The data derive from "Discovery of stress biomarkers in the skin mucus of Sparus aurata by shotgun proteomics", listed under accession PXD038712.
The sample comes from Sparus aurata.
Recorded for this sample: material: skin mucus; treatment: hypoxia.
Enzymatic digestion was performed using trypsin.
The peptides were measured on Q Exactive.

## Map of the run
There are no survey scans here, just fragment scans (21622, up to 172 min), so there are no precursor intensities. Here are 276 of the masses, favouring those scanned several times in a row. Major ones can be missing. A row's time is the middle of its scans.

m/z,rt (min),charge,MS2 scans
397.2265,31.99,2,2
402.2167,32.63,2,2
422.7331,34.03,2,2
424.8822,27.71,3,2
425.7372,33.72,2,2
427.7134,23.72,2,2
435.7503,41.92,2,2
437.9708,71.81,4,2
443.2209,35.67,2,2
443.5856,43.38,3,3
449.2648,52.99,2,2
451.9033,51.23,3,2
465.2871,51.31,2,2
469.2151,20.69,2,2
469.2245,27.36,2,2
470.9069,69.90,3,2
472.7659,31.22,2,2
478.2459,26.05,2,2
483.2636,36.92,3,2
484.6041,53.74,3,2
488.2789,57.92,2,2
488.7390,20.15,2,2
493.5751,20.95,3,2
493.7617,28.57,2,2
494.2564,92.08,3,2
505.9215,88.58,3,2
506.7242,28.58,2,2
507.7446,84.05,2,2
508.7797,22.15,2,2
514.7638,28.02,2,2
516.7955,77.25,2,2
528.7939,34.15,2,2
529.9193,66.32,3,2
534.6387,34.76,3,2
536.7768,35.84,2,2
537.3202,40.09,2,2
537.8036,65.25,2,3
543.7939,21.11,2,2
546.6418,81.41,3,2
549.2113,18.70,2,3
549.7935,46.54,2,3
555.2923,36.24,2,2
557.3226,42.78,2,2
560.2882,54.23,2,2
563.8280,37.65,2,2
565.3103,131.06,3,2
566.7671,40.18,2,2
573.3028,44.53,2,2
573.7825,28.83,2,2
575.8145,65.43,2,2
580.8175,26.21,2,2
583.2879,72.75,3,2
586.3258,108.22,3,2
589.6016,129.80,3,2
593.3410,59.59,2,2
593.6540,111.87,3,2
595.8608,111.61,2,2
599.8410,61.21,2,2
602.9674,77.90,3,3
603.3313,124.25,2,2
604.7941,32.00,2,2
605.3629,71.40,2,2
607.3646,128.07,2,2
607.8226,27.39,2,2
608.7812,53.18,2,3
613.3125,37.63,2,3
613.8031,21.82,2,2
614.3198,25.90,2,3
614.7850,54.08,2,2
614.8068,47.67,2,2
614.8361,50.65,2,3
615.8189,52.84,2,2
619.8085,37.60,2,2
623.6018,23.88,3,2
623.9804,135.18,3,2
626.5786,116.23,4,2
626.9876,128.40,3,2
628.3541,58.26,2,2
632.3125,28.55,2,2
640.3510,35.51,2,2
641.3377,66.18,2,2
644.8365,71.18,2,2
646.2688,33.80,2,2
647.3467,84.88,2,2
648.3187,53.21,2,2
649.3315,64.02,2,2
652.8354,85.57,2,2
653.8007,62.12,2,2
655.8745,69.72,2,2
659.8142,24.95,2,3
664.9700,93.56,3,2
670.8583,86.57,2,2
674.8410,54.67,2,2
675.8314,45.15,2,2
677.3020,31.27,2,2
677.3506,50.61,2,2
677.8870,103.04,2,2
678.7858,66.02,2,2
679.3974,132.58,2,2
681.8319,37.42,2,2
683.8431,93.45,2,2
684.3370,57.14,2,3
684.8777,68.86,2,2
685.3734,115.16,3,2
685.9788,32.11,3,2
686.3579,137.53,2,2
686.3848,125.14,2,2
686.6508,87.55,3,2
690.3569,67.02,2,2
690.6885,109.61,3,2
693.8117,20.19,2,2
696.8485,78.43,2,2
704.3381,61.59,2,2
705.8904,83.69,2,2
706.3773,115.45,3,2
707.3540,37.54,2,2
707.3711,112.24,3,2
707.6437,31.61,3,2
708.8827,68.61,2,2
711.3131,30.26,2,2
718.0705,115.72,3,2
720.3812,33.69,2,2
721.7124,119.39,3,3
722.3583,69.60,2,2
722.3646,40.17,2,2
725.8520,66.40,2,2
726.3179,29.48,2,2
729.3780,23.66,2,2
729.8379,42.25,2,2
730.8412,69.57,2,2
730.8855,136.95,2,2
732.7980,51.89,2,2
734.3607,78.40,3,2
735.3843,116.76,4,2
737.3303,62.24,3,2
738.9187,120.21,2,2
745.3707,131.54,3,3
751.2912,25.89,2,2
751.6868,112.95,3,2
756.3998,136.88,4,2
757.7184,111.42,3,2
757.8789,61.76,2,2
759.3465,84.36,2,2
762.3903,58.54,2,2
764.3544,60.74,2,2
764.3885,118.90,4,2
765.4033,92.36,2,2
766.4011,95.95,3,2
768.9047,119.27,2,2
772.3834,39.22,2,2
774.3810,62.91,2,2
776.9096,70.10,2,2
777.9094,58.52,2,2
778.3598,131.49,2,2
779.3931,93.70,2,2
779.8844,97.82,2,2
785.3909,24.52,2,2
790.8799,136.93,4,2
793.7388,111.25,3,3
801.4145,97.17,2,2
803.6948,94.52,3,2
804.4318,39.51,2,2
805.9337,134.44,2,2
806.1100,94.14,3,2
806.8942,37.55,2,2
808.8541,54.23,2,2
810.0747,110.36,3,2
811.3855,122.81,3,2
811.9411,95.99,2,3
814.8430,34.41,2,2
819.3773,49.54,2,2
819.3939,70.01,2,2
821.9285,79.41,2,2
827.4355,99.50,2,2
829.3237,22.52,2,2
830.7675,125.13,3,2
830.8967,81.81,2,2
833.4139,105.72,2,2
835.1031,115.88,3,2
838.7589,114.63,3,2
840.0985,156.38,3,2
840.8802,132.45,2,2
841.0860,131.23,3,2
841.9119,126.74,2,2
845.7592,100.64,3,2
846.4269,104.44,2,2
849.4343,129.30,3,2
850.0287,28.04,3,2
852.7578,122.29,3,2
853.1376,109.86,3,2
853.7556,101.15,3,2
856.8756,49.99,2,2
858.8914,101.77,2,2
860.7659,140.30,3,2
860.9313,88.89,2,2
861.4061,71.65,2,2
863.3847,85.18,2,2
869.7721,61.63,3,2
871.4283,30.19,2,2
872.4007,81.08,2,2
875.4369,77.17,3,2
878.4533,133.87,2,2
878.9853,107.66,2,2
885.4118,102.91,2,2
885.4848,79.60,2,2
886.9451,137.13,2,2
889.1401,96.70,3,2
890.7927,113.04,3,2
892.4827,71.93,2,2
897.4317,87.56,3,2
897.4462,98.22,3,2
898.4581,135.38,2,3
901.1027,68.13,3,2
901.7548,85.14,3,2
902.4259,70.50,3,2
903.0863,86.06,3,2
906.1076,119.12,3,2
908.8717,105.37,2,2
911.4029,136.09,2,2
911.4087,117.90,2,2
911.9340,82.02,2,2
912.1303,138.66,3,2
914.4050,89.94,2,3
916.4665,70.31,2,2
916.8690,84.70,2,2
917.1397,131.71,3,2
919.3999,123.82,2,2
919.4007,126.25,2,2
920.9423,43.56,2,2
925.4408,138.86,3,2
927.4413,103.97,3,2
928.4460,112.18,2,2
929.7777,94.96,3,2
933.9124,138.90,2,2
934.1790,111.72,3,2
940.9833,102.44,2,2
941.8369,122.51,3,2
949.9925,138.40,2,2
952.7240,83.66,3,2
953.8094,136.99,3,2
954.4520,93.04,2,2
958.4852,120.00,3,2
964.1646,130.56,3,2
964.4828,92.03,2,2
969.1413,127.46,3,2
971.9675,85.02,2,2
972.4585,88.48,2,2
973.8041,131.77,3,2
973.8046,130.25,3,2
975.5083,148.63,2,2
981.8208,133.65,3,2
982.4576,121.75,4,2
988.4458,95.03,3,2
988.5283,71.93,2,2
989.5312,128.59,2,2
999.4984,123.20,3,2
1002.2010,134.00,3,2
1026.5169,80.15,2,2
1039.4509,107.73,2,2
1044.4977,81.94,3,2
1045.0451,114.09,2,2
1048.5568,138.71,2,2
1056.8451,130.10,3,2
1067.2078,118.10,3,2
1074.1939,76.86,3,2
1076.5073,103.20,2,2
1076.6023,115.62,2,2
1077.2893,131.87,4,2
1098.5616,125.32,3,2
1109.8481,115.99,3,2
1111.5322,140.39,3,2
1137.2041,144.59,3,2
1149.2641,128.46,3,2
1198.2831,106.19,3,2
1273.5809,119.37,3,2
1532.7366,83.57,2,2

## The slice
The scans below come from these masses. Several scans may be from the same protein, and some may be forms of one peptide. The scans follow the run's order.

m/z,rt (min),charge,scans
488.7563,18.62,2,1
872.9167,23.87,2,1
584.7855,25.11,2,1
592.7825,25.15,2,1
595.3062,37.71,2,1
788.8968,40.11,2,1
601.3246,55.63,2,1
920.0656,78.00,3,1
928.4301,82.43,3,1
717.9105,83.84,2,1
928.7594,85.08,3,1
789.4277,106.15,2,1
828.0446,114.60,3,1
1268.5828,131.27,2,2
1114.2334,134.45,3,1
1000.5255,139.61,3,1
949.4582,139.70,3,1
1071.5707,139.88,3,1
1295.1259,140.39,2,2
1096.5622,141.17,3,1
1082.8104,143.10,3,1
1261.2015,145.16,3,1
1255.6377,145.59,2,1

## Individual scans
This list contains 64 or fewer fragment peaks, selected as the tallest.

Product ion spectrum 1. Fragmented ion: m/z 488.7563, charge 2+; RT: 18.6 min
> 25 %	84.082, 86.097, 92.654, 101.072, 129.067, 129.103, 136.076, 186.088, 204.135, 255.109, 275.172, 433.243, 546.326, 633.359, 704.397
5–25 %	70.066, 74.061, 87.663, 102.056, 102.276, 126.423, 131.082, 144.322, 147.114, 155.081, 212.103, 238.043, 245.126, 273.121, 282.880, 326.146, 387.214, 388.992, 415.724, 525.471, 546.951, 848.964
Peptide call: AGGSASIGTAGK
ID confidence: 99%
Marked peaks:
m/z 129.10: y1-H2O
m/z 433.24: y5
m/z 129.07: b2
m/z 186.09: b3
m/z 255.11: b4-H2O
m/z 275.17: y3
m/z 633.36: y7
m/z 84.08: immonium K-NH3
m/z 546.33: y6
m/z 704.40: y8
m/z 86.10: immonium L/I
m/z 101.07: a2
m/z 204.14: y2
m/z 147.11: y1
m/z 415.72: y10-H2O²⁺
m/z 273.12: b4
m/z 387.21: y9-H2O²⁺
m/z 74.06: immonium T
m/z 245.13: a4
m/z 326.15: b5-H2O

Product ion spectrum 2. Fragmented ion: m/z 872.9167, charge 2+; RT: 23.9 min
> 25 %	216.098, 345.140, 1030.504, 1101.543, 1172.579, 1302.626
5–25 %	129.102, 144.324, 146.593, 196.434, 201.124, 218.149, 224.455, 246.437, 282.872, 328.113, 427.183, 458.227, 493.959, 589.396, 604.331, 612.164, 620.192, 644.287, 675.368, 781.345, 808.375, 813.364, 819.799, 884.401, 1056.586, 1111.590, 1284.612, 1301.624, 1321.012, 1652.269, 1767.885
Peptide call: KDDVDAVSSITTNHDK
ID confidence: 70%
Also possible: none of these (prob. 30%)
Marked peaks:
m/z 1030.50: b10
m/z 1172.58: y11
m/z 1101.54: y10
m/z 813.36: b8-NH3
m/z 129.10: y1-H2O
m/z 644.29: b6
m/z 458.23: b4

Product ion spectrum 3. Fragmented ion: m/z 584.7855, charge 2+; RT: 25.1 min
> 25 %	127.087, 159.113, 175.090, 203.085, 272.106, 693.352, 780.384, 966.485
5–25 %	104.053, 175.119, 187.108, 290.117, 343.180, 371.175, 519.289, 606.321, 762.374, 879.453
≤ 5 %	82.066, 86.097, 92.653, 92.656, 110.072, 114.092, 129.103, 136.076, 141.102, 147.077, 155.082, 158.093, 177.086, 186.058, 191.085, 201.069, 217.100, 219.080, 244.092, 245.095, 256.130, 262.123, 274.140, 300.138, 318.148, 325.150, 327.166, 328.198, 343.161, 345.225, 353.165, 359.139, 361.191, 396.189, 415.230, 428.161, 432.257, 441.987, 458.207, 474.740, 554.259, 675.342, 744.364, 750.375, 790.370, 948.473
Peptide call: AMSVSSSSSGIR
ID confidence: 99%
Marked peaks:
m/z 780.38: y8
m/z 175.09: a2
m/z 966.49: y10
m/z 272.11: b3-H2O
m/z 203.09: b2
m/z 159.11: int. SV-CO
m/z 693.35: y7
m/z 290.12: b3
m/z 606.32: y6
m/z 879.45: y9
m/z 187.11: int. SV
m/z 519.29: y5
m/z 371.18: b4-H2O
m/z 175.12: y1
m/z 104.05: immonium M
m/z 762.37: y8-H2O
m/z 274.14: int. SVS
m/z 474.74: y10-H2O²⁺
m/z 432.26: y4
m/z 219.08: int. MS
m/z 345.23: y3
m/z 201.07: int. MS-H2O
m/z 256.13: int. SVS-H2O
m/z 300.14: int. MSV-H2O
m/z 948.47: y10-H2O
m/z 675.34: y7-H2O
m/z 86.10: immonium L/I
m/z 158.09: y1-NH3
m/z 318.15: int. MSV
m/z 328.20: y3-NH3
m/z 191.09: int. MS-CO
m/z 415.23: y4-NH3
m/z 262.12: a3
m/z 458.21: b5-H2O

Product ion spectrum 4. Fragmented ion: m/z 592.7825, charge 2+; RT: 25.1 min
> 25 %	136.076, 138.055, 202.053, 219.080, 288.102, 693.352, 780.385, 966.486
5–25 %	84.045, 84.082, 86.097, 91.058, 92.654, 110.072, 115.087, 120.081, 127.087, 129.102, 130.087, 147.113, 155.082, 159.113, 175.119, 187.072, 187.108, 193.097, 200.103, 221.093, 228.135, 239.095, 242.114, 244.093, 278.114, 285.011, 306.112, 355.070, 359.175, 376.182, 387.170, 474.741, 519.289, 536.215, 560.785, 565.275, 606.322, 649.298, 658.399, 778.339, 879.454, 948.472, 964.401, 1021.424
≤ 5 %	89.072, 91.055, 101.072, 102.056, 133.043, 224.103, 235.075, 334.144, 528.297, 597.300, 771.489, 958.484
Compared with scan 3, the neutral mass is about 15.99 Da heavier. The peaks in common include scan 3's y1, y5, y6, y7, y8, y9 and y10. Shifted by that mass: that scan's b2 to 219.08, b3 to 306.11.
Peptide call: AM[+15.9949]SVSSSSSGIR
ID confidence: 99%
Marked peaks:
m/z 780.39: y8
m/z 966.49: y10
m/z 219.08: b2
m/z 288.10: b3-H2O
m/z 693.35: y7
m/z 606.32: y6
m/z 86.10: immonium L/I
m/z 879.45: y9
m/z 306.11: b3
m/z 175.12: y1
m/z 155.08: b2-CH4SO
m/z 560.79: precursor-CH4SO²⁺
m/z 159.11: int. SV-CO
m/z 948.47: y10-H2O
m/z 474.74: y10-H2O²⁺
m/z 519.29: y5
m/z 387.17: b4-H2O
m/z 242.11: b3-CH4SO
m/z 278.11: a3
m/z 187.11: int. SV
m/z 235.08: int. M[+15.9949]S
m/z 334.14: int. M[+15.9949]SV

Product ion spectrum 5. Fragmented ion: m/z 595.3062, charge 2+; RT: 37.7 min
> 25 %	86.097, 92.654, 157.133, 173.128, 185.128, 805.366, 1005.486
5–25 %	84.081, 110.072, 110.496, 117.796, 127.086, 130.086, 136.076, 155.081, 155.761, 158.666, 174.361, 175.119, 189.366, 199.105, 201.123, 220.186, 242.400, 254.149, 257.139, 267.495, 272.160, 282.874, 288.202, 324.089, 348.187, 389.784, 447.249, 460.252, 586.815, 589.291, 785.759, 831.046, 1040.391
Peptide call: unidentified

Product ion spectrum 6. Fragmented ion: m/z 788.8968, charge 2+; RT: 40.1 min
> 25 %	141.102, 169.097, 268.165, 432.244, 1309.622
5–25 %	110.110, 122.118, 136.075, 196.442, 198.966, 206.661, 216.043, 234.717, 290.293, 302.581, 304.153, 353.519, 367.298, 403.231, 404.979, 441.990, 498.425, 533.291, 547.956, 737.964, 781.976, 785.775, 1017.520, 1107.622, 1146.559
Peptide call: PAVYEEVQQTPSTK
ID confidence: 90%
Marked peaks:
m/z 169.10: b2
m/z 268.17: b3
m/z 432.24: y4
m/z 1309.62: y11
m/z 141.10: a2
m/z 1146.56: y10
m/z 1017.52: y9
m/z 533.29: y5
m/z 136.08: immonium Y

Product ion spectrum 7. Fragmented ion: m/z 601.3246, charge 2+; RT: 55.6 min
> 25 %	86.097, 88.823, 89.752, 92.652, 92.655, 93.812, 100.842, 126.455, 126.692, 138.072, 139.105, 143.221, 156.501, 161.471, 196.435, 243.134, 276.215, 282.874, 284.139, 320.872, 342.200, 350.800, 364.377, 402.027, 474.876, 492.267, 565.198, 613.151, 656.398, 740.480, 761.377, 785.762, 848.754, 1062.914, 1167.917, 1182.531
Peptide call: LEVVSEELQR
ID confidence: 90%
Marked peaks:
m/z 761.38: y6
m/z 243.13: b2
m/z 342.20: b3
m/z 86.10: immonium L/I

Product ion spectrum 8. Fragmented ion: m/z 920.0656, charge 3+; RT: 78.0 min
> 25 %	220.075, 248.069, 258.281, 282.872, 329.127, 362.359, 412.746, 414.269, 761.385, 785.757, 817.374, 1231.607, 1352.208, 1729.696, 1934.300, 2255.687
Peptide call: C[+57.0215]SVSC[+57.0215]DNSC[+57.0215]LDTKPEMITMDPAVK
ID confidence: 60%
Also possible: none of these (prob. 40%)
Marked peaks:
m/z 414.27: y4
m/z 248.07: b2
m/z 329.13: b3-H2O
m/z 1231.61: y11
m/z 761.39: y7
m/z 220.08: a2

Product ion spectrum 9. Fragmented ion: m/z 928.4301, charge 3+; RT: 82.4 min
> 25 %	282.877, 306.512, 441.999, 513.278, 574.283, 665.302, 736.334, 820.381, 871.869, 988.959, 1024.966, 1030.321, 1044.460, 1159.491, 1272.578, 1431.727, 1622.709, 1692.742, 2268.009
Peptide call: ASQSSLYANGIAYNAIDGNHANNFDR
ID confidence: 60%
Also possible: none of these (prob. 40%)
Marked peaks:
m/z 1044.46: y9
m/z 1159.49: y10
m/z 665.30: y5
m/z 1272.58: y11
m/z 736.33: y6
m/z 574.28: b6

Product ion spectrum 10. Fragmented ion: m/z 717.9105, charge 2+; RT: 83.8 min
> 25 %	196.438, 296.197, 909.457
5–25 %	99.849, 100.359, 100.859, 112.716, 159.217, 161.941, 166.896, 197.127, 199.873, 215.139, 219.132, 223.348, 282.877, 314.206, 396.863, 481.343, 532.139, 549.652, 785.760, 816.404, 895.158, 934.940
Peptide call: LTVLVPPSPPVC[+57.0215]R
ID confidence: 90%
Marked peaks:
m/z 909.46: y8
m/z 296.20: b3-H2O
m/z 314.21: b3
m/z 215.14: b2
m/z 197.13: b2-H2O

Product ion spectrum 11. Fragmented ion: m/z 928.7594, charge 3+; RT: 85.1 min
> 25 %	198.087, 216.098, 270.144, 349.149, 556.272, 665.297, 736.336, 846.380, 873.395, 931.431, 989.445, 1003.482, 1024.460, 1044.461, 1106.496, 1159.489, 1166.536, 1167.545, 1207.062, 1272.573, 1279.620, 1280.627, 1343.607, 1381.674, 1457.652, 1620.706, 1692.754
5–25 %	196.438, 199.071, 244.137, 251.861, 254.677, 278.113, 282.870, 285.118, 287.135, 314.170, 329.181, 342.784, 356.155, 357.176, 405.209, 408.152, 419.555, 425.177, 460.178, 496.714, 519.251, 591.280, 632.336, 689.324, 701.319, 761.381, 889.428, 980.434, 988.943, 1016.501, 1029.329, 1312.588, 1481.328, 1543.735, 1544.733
Peptide call: ASQSSLYAN[+0.9840]GIAYNAIDGNHANNFDR
ID confidence: 99%
Marked peaks:
m/z 1044.46: y9
m/z 1159.49: y10
m/z 1457.65: y13
m/z 989.45: y18²⁺ 13C
m/z 931.43: y17²⁺
m/z 1620.71: y14
m/z 1272.57: y11
m/z 1024.46: y19²⁺
m/z 736.34: y6
m/z 873.40: y7
m/z 846.38: y15²⁺
m/z 556.27: b6-H2O
m/z 1343.61: y12
m/z 349.15: int. AYN
m/z 665.30: y5
m/z 988.94: y18²⁺
m/z 357.18: int. AN[+0.9840]GI
m/z 356.16: b4-H2O
m/z 287.14: b3
m/z 980.43: b10

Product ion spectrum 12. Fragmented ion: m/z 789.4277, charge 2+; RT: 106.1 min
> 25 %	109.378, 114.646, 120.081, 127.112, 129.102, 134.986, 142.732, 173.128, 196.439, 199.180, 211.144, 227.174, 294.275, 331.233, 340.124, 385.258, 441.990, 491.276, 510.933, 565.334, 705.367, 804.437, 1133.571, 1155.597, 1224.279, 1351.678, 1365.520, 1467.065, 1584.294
Peptide call: IIAFSNQVSQALMR
ID confidence: 90%
Marked peaks:
m/z 1133.57: y10
m/z 227.17: b2
m/z 1351.68: y12
m/z 199.18: a2
m/z 705.37: y6
m/z 120.08: immonium F
m/z 804.44: y7

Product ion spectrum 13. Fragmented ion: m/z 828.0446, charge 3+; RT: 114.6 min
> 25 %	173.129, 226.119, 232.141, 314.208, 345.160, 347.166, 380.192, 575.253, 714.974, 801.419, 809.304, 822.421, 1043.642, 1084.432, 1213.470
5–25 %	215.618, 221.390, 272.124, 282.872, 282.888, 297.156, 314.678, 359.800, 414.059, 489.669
Peptide call: C[+57.0215]ALITEIPAGATAEFQC[+57.0215]NGMDGR
ID confidence: 90%
Marked peaks:
m/z 345.16: b3
m/z 232.14: y2
m/z 809.30: y7
m/z 1084.43: y9
m/z 801.42: b7
m/z 226.12: int. PAG
m/z 1213.47: y10
m/z 347.17: y3
m/z 297.16: int. PAGA

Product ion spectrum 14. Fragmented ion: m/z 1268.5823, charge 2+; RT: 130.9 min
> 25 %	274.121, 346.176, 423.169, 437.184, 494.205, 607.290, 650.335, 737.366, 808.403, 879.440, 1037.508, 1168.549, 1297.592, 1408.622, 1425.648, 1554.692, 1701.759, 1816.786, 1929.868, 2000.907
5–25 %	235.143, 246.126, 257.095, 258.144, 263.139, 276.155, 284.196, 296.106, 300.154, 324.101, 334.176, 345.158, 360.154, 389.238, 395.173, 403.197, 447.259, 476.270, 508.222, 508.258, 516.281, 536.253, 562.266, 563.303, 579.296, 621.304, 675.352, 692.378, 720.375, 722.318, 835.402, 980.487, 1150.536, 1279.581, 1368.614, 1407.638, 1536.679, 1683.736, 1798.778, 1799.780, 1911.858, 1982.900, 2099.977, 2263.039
Peptide call: LC[+57.0215]YVALDFEQEMGTAASSSSLEK
ID confidence: 99%
Marked peaks:
m/z 274.12: b2
m/z 437.18: b3
m/z 1037.51: y11
m/z 1816.79: y17
m/z 737.37: y7
m/z 1168.55: y12
m/z 808.40: y8
m/z 2000.91: y19
m/z 1554.69: y15
m/z 879.44: y9
m/z 1297.59: y13
m/z 1701.76: y16
m/z 607.29: b5
m/z 1929.87: y18
m/z 423.17: int. C[+57.0215]YV
m/z 494.21: int. C[+57.0215]YVA
m/z 650.34: y6
m/z 1425.65: y14
m/z 1408.62: y14-NH3
m/z 563.30: y5
m/z 536.25: b4
m/z 334.18: int. YVA
m/z 980.49: y10
m/z 324.10: int. C[+57.0215]Y
m/z 579.30: a5
m/z 476.27: y4
m/z 508.26: a4
m/z 720.38: b6
m/z 235.14: int. YV-CO
m/z 296.11: int. C[+57.0215]Y-CO
m/z 276.16: y2
m/z 246.13: a2
m/z 263.14: int. YV
m/z 692.38: a6
m/z 1279.58: y13-H2O
m/z 835.40: b7
m/z 1536.68: y15-H2O
m/z 447.26: int. YVAL
m/z 389.24: y3
m/z 258.14: y2-H2O
m/z 2099.98: y20
m/z 1799.78: b16
m/z 1982.90: y19-H2O
m/z 1150.54: y12-H2O
m/z 1683.74: y16-H2O
m/z 1911.86: y18-H2O
m/z 1407.64: y14-H2O
m/z 1368.61: b11
m/z 284.20: int. VAL
m/z 2263.04: y21
m/z 1798.78: y17-H2O
m/z 300.15: int. ALD

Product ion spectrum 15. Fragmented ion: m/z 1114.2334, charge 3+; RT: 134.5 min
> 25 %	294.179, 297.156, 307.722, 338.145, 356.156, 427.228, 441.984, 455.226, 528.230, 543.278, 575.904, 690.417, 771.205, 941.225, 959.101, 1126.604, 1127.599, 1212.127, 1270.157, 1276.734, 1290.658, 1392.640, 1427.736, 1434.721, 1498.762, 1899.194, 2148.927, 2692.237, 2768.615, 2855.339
Peptide call: GTGGTVTDLDGDGQLDLLLAHGESAQQPISVFK at M+1
ID confidence: 60%
Also possible: none of these (prob. 40%)
Marked peaks:
m/z 1427.74: y13
m/z 690.42: y6
m/z 1498.76: y14
m/z 1212.13: y23²⁺
m/z 455.23: b6-H2O
m/z 1290.66: y12
m/z 294.18: y2
m/z 356.16: b5-H2O

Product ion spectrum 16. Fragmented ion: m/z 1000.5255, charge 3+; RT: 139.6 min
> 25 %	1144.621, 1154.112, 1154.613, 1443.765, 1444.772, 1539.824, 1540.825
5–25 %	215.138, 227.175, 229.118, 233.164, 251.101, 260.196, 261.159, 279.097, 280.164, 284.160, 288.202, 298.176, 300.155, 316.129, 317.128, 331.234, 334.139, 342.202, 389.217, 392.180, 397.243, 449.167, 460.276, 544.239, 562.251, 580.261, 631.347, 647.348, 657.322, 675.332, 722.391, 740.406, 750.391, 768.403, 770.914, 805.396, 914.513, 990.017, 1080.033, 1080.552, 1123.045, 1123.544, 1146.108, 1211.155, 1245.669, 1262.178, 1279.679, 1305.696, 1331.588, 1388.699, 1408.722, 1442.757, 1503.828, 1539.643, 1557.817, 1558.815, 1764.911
Peptide call: LDYSTIPTVVFSHPPIGTVGLTEDEAIK
ID confidence: 90%
Marked peaks:
m/z 1154.61: y22²⁺ 13C
m/z 1540.83: y15 13C
m/z 1539.82: y15
m/z 1154.11: y22²⁺
m/z 562.25: b5-H2O
m/z 392.18: b3
m/z 397.24: int. PTVV
m/z 229.12: b2
m/z 280.16: int. PTV-H2O
m/z 805.40: y7
m/z 631.35: int. PTVVFS
m/z 675.33: b6-H2O
m/z 580.26: b5
m/z 260.20: y2
m/z 460.28: y4
m/z 331.23: y3
m/z 298.18: int. PTV

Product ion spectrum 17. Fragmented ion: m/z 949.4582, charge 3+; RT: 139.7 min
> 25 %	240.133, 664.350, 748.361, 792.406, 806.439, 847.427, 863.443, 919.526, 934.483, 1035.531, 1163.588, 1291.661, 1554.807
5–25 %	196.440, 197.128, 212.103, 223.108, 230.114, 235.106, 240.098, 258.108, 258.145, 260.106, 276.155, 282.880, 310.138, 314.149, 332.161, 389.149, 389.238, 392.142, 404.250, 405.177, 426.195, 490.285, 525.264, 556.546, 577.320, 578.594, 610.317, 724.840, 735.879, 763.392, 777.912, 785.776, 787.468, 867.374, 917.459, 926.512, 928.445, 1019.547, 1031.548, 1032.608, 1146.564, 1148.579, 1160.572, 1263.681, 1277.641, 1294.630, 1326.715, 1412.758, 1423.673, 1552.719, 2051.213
Peptide call: EKLSYVALDFEQEMQTAAQSSTLEK
ID confidence: 90%
Marked peaks:
m/z 1035.53: y10
m/z 934.48: y9
m/z 863.44: y8
m/z 664.35: y6
m/z 792.41: y7
m/z 1163.59: y11
m/z 240.13: b2-H2O
m/z 1294.63: y12
m/z 258.11: int. EQ
m/z 490.29: y4
m/z 258.15: b2
m/z 212.10: int. QT-H2O
m/z 260.11: int. MQ
m/z 1146.56: y11-NH3
m/z 1423.67: y13
m/z 389.24: y3
m/z 276.16: y2
m/z 1019.55: b9
m/z 577.32: y5
m/z 240.10: int. EQ-H2O
m/z 392.14: int. DFE
m/z 1277.64: b11-H2O
m/z 230.11: int. QT
m/z 917.46: y9-NH3
m/z 389.15: int. QEM
m/z 405.18: int. FEQ
Probably mixed in: LAMQEFM[+15.9949]ILPVGASTFK (2+, m/z 949.99): y6 610.32, y8 806.44, b7 867.37, y9 919.53, y10 1032.61, y12 1326.72

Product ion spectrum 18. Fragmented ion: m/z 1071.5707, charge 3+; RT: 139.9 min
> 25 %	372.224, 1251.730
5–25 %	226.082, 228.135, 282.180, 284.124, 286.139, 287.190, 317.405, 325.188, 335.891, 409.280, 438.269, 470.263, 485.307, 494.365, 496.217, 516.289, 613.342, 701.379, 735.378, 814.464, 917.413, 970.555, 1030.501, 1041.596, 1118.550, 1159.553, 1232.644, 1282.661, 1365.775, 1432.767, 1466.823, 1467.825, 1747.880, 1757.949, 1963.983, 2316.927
Peptide call: INGAEIHIGNSLQDNGITNPLAGVISEIPAGK
ID confidence: 90%
Marked peaks:
m/z 372.22: y4
m/z 1251.73: y13
m/z 814.46: y8
m/z 970.56: y10
m/z 1467.83: y15 13C
m/z 1041.60: y11
m/z 701.38: y7
m/z 1466.82: y15
m/z 485.31: y5
m/z 1365.78: y14
m/z 325.19: int. NPL
m/z 735.38: b7
m/z 282.18: int. PLA
m/z 228.14: b2
m/z 438.27: int. PLAGV

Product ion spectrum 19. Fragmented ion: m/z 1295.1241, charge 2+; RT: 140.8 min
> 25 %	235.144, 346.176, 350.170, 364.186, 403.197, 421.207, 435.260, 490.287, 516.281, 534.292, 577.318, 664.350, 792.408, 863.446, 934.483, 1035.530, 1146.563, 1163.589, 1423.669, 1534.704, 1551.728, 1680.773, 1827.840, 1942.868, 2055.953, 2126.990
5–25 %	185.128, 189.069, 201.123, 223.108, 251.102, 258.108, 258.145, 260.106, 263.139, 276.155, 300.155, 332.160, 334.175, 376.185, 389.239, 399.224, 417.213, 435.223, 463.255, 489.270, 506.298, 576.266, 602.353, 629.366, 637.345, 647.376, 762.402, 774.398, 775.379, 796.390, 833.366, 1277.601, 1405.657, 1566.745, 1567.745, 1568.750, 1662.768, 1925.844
Against scan 17, the neutral mass is about 257.12 Da lighter. Shared peaks include that scan's y5, y6, y7, y8, y9, y10, y11 and y13.
Peptide call: LSYVALDFEQEMQTAAQSSTLEK
ID confidence: 99%
Marked peaks:
m/z 863.45: y8
m/z 346.18: b3-H2O
m/z 1035.53: y10
m/z 664.35: y6
m/z 934.48: y9
m/z 1942.87: y17
m/z 792.41: y7
m/z 1423.67: y13
m/z 534.29: b5
m/z 1827.84: y16
m/z 1680.77: y15
m/z 421.21: int. SYVA
m/z 1551.73: y14
m/z 1163.59: y11
m/z 516.28: b5-H2O
m/z 364.19: b3
m/z 577.32: y5
m/z 2055.95: y18
m/z 350.17: int. SYV
m/z 1534.70: y14-NH3
m/z 490.29: y4
m/z 2126.99: y19
m/z 1146.56: y11-NH3
m/z 435.26: a4
m/z 235.14: int. YV-CO
m/z 775.38: y7-NH3
m/z 463.26: b4
m/z 506.30: a5
m/z 251.10: int. SY
m/z 276.16: y2
m/z 389.24: y3
m/z 260.11: int. MQ
m/z 258.15: y2-H2O
m/z 263.14: int. YV
m/z 762.40: b7
m/z 332.16: int. SYV-H2O
m/z 334.18: int. YVA
m/z 300.16: int. ALD
m/z 258.11: int. EQ
m/z 629.37: b6-H2O
m/z 647.38: b6
m/z 1405.66: y13-H2O
m/z 399.22: int. VALD
m/z 1277.60: b11-H2O
m/z 185.13: int. AL
m/z 1925.84: y17-NH3
m/z 1662.77: y15-H2O
m/z 223.11: int. SY-CO
m/z 201.12: b2
m/z 774.40: y7-H2O
m/z 376.19: int. LDF

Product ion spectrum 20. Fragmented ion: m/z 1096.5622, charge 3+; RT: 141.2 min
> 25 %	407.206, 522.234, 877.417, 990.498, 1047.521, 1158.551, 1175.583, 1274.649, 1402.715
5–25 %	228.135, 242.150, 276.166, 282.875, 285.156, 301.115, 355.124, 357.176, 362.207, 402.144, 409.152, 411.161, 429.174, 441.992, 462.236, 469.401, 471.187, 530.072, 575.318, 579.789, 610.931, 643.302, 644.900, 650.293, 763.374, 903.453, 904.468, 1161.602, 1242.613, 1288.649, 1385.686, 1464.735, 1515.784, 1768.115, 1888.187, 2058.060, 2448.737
Peptide call: IFTGGVAEQSGLQQGDALLQVQGINLQDMTR
ID confidence: 99%
Marked peaks:
m/z 1175.58: y10
m/z 877.42: y7
m/z 1274.65: y11
m/z 1402.72: y12
m/z 1158.55: y10-NH3
m/z 522.23: y4
m/z 407.21: y3
m/z 650.29: y5
m/z 1288.65: b13
m/z 575.32: b6
m/z 301.12: int. QGD
m/z 1385.69: y12-NH3
m/z 242.15: int. LQ
m/z 1515.78: y13
m/z 228.14: int. QV
m/z 763.37: y6
m/z 903.45: b9
m/z 362.21: b3
m/z 357.18: int. LQD
m/z 276.17: y2
m/z 429.17: int. QQGD
m/z 285.16: int. VQG

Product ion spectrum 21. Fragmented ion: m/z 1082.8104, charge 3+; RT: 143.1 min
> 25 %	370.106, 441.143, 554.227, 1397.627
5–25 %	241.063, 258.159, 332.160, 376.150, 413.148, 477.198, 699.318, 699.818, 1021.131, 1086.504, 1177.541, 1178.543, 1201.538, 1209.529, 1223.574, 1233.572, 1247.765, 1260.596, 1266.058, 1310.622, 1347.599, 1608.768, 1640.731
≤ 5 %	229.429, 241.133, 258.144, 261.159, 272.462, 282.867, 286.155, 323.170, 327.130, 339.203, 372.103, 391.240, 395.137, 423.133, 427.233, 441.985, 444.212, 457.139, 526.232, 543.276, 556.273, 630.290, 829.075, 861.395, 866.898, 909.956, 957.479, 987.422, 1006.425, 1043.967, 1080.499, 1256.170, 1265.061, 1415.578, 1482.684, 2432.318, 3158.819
Peptide call: C[+39.9949]PEALFQPSFLGM[+15.9949]ESC[+57.0215]GIHETTYNSIMK
ID confidence: 40%
Also possible: none of these (prob. 60%)
Marked peaks:
m/z 441.14: b4
m/z 370.11: b3
m/z 554.23: b5
m/z 1209.53: y21²⁺
m/z 413.15: a4
m/z 1177.54: y21-CH4SO²⁺
m/z 241.06: b2
m/z 332.16: int. PSF
m/z 1640.73: y14
m/z 1223.57: y10
m/z 1086.50: y9
m/z 526.23: a5
m/z 987.42: y17²⁺
m/z 1043.97: y18²⁺
m/z 1265.06: y22-NH3²⁺
m/z 261.16: int. LF
m/z 957.48: y8
m/z 423.13: b4-H2O
m/z 391.24: y3

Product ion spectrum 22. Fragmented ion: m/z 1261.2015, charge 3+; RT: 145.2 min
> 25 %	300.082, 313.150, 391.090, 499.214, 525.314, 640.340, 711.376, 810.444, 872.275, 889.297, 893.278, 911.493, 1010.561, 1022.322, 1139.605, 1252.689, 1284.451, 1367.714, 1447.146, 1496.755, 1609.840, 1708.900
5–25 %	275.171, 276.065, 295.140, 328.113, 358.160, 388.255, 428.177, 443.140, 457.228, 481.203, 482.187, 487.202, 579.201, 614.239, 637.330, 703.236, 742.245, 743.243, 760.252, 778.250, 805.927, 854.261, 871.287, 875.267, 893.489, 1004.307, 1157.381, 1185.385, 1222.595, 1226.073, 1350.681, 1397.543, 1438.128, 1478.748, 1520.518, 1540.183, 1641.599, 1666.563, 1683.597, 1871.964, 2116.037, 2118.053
Peptide call: DC[+57.0215]DPNTGEPDDDGYDDEYVLEDLEVTVADHIQK
ID confidence: 99%
Marked peaks:
m/z 911.49: y8
m/z 889.30: b8
m/z 1609.84: y14
m/z 711.38: y6
m/z 525.31: y4
m/z 1367.71: y12
m/z 1010.56: y9
m/z 1496.76: y13
m/z 1139.61: y10
m/z 1447.15: y25²⁺
m/z 313.15: int. PNT
m/z 810.44: y7
m/z 499.21: int. PNTGE
m/z 872.28: b8-NH3
m/z 640.34: y5
m/z 391.09: b3
m/z 1708.90: y15
m/z 1252.69: y11
m/z 871.29: b8-H2O
m/z 703.24: b6
m/z 443.14: int. PDDD
m/z 358.16: int. LED
m/z 760.25: b7
m/z 428.18: int. DPNT
m/z 276.07: b2
m/z 295.14: int. PNT-H2O
m/z 1871.96: y16
m/z 275.17: y2
m/z 742.25: b7-H2O
m/z 457.23: int. VLED
m/z 388.26: y3
m/z 1226.07: y21²⁺
m/z 1350.68: y12-NH3
m/z 2116.04: y18
m/z 1540.18: y27²⁺
m/z 487.20: int. EDLE
m/z 328.11: int. PDD
m/z 1478.75: y13-H2O
m/z 893.49: y8-H2O
m/z 1438.13: y25-H2O²⁺

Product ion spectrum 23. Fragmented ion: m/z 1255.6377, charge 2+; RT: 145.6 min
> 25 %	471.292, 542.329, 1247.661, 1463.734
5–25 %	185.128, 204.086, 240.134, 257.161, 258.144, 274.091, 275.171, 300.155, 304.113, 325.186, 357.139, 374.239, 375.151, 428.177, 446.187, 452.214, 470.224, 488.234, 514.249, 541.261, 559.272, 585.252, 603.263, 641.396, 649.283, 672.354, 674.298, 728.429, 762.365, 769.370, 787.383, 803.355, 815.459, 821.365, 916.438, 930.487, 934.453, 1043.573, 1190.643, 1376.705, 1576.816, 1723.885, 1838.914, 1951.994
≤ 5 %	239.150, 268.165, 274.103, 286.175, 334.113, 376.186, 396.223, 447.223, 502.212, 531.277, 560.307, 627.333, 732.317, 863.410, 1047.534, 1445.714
Peptide call: IATSDALDFLSEGFLDSSVAPVQK
ID confidence: 99%
Marked peaks:
m/z 471.29: y4
m/z 1463.73: y14
m/z 542.33: y5
m/z 1247.66: y12
m/z 1576.82: y15
m/z 815.46: y8
m/z 275.17: y2
m/z 559.27: b6
m/z 1838.91: y17
m/z 541.26: b6-H2O
m/z 930.49: y9
m/z 258.14: y2-NH3
m/z 325.19: int. PVQ
m/z 1723.89: y16
m/z 787.38: b8
m/z 1376.71: y13
m/z 470.22: b5-H2O
m/z 916.44: b9-H2O
m/z 934.45: b9
m/z 1043.57: y10
m/z 728.43: y7
m/z 257.16: y2-H2O
m/z 641.40: y6
m/z 375.15: int. ATSD
m/z 488.23: b5
m/z 1190.64: y11
m/z 1951.99: y18
m/z 672.35: b7
m/z 300.16: int. DAL
m/z 374.24: y3
m/z 304.11: int. TSD
m/z 185.13: b2
m/z 769.37: b8-H2O
m/z 447.22: int. ALDF
m/z 1047.53: b10
m/z 286.18: b3
m/z 376.19: int. LDF
m/z 396.22: int. APVQ
m/z 1445.71: y14-H2O
m/z 268.17: b3-H2O
m/z 531.28: a6
m/z 274.10: int. SDA

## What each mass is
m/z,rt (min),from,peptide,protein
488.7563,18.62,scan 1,AGGSASIGTAGK,cast
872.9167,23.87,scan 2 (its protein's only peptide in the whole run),KDDVDAVSSITTNHDK (uncertain),"VPS54, if the peptide is right (rests on one peptide)"
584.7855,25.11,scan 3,AMSVSSSSSGIR,Keratin 4 (A0A671XAX9) (or a close relative)
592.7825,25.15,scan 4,AM[+15.9949]SVSSSSSGIR,Keratin 4 (A0A671XAX9) (or a close relative)
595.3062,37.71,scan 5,no label,-
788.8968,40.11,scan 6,PAVYEEVQQTPSTK,itih3b.2
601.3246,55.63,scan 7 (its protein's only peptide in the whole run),LEVVSEELQR,rpz4 (rests on one peptide)
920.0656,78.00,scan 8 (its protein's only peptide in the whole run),C[+57.0215]SVSC[+57.0215]DNSC[+57.0215]LDTKPEMITMDPAVK (uncertain),"nmi, if the peptide is right (rests on one peptide)"
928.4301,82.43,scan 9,ASQSSLYANGIAYNAIDGNHANNFDR (uncertain),"F-lectin (A0A190KRF1), if the peptide is right"
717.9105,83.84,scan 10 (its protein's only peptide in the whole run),LTVLVPPSPPVC[+57.0215]R,f11r.1 (rests on one peptide)
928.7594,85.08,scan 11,ASQSSLYAN[+0.9840]GIAYNAIDGNHANNFDR,F-lectin (A0A190KRF1)
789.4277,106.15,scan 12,IIAFSNQVSQALMR,IL16
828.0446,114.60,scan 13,C[+57.0215]ALITEIPAGATAEFQC[+57.0215]NGMDGR,F-lectin (A0A190KRF1)
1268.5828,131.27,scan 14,LC[+57.0215]YVALDFEQEMGTAASSSSLEK,"a variant or close relative of Actin, non-muscle 6.2 (A0A671UDE5)"
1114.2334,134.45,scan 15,GTGGTVTDLDGDGQLDLLLAHGESAQQPISVFK at M+1 (uncertain),"CRTAC-2, if the peptide is right"
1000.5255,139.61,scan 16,LDYSTIPTVVFSHPPIGTVGLTEDEAIK,GSR
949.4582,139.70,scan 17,EKLSYVALDFEQEMQTAAQSSTLEK,"Actin, non-muscle 6.2 (A0A671UDE5)"
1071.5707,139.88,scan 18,INGAEIHIGNSLQDNGITNPLAGVISEIPAGK,a variant or close relative of F-lectin (A0A190KRF1)
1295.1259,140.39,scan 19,LSYVALDFEQEMQTAAQSSTLEK,"Actin, non-muscle 6.2 (A0A671UDE5)"
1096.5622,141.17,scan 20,IFTGGVAEQSGLQQGDALLQVQGINLQDMTR,IL16
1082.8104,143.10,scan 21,C[+39.9949]PEALFQPSFLGM[+15.9949]ESC[+57.0215]GIHETTYNSIMK (only a guess),"a variant or close relative of Actin, non-muscle 6.2 (A0A671UDE5), if the peptide is right"
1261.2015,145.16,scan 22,DC[+57.0215]DPNTGEPDDDGYDDEYVLEDLEVTVADHIQK,COPG2
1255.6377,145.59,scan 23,IATSDALDFLSEGFLDSSVAPVQK,cast

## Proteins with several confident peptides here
- Scans 1 and 23: 2 peptides of Calpastatin (cast, A0A671UB68). These scans cover residues 94-105 and 435-458 of its 1045 residues.
- Scans 11, 13 and 18: 3 peptides of F-lectin (A0A190KRF1) or of its close relatives. Scan 9 may belong here too.
- Scans 12 and 20: 2 peptides of Interleukin 16 (IL16, A0A671TQB0). These scans cover residues 1269-1282 and 1533-1563 of its 1590 residues.
- Scans 14, 17 and 19: 3 peptides of Actin, non-muscle 6.2 (LOC115581364, A0A671UDE5) or of its close relatives. Scan 21 may belong here too.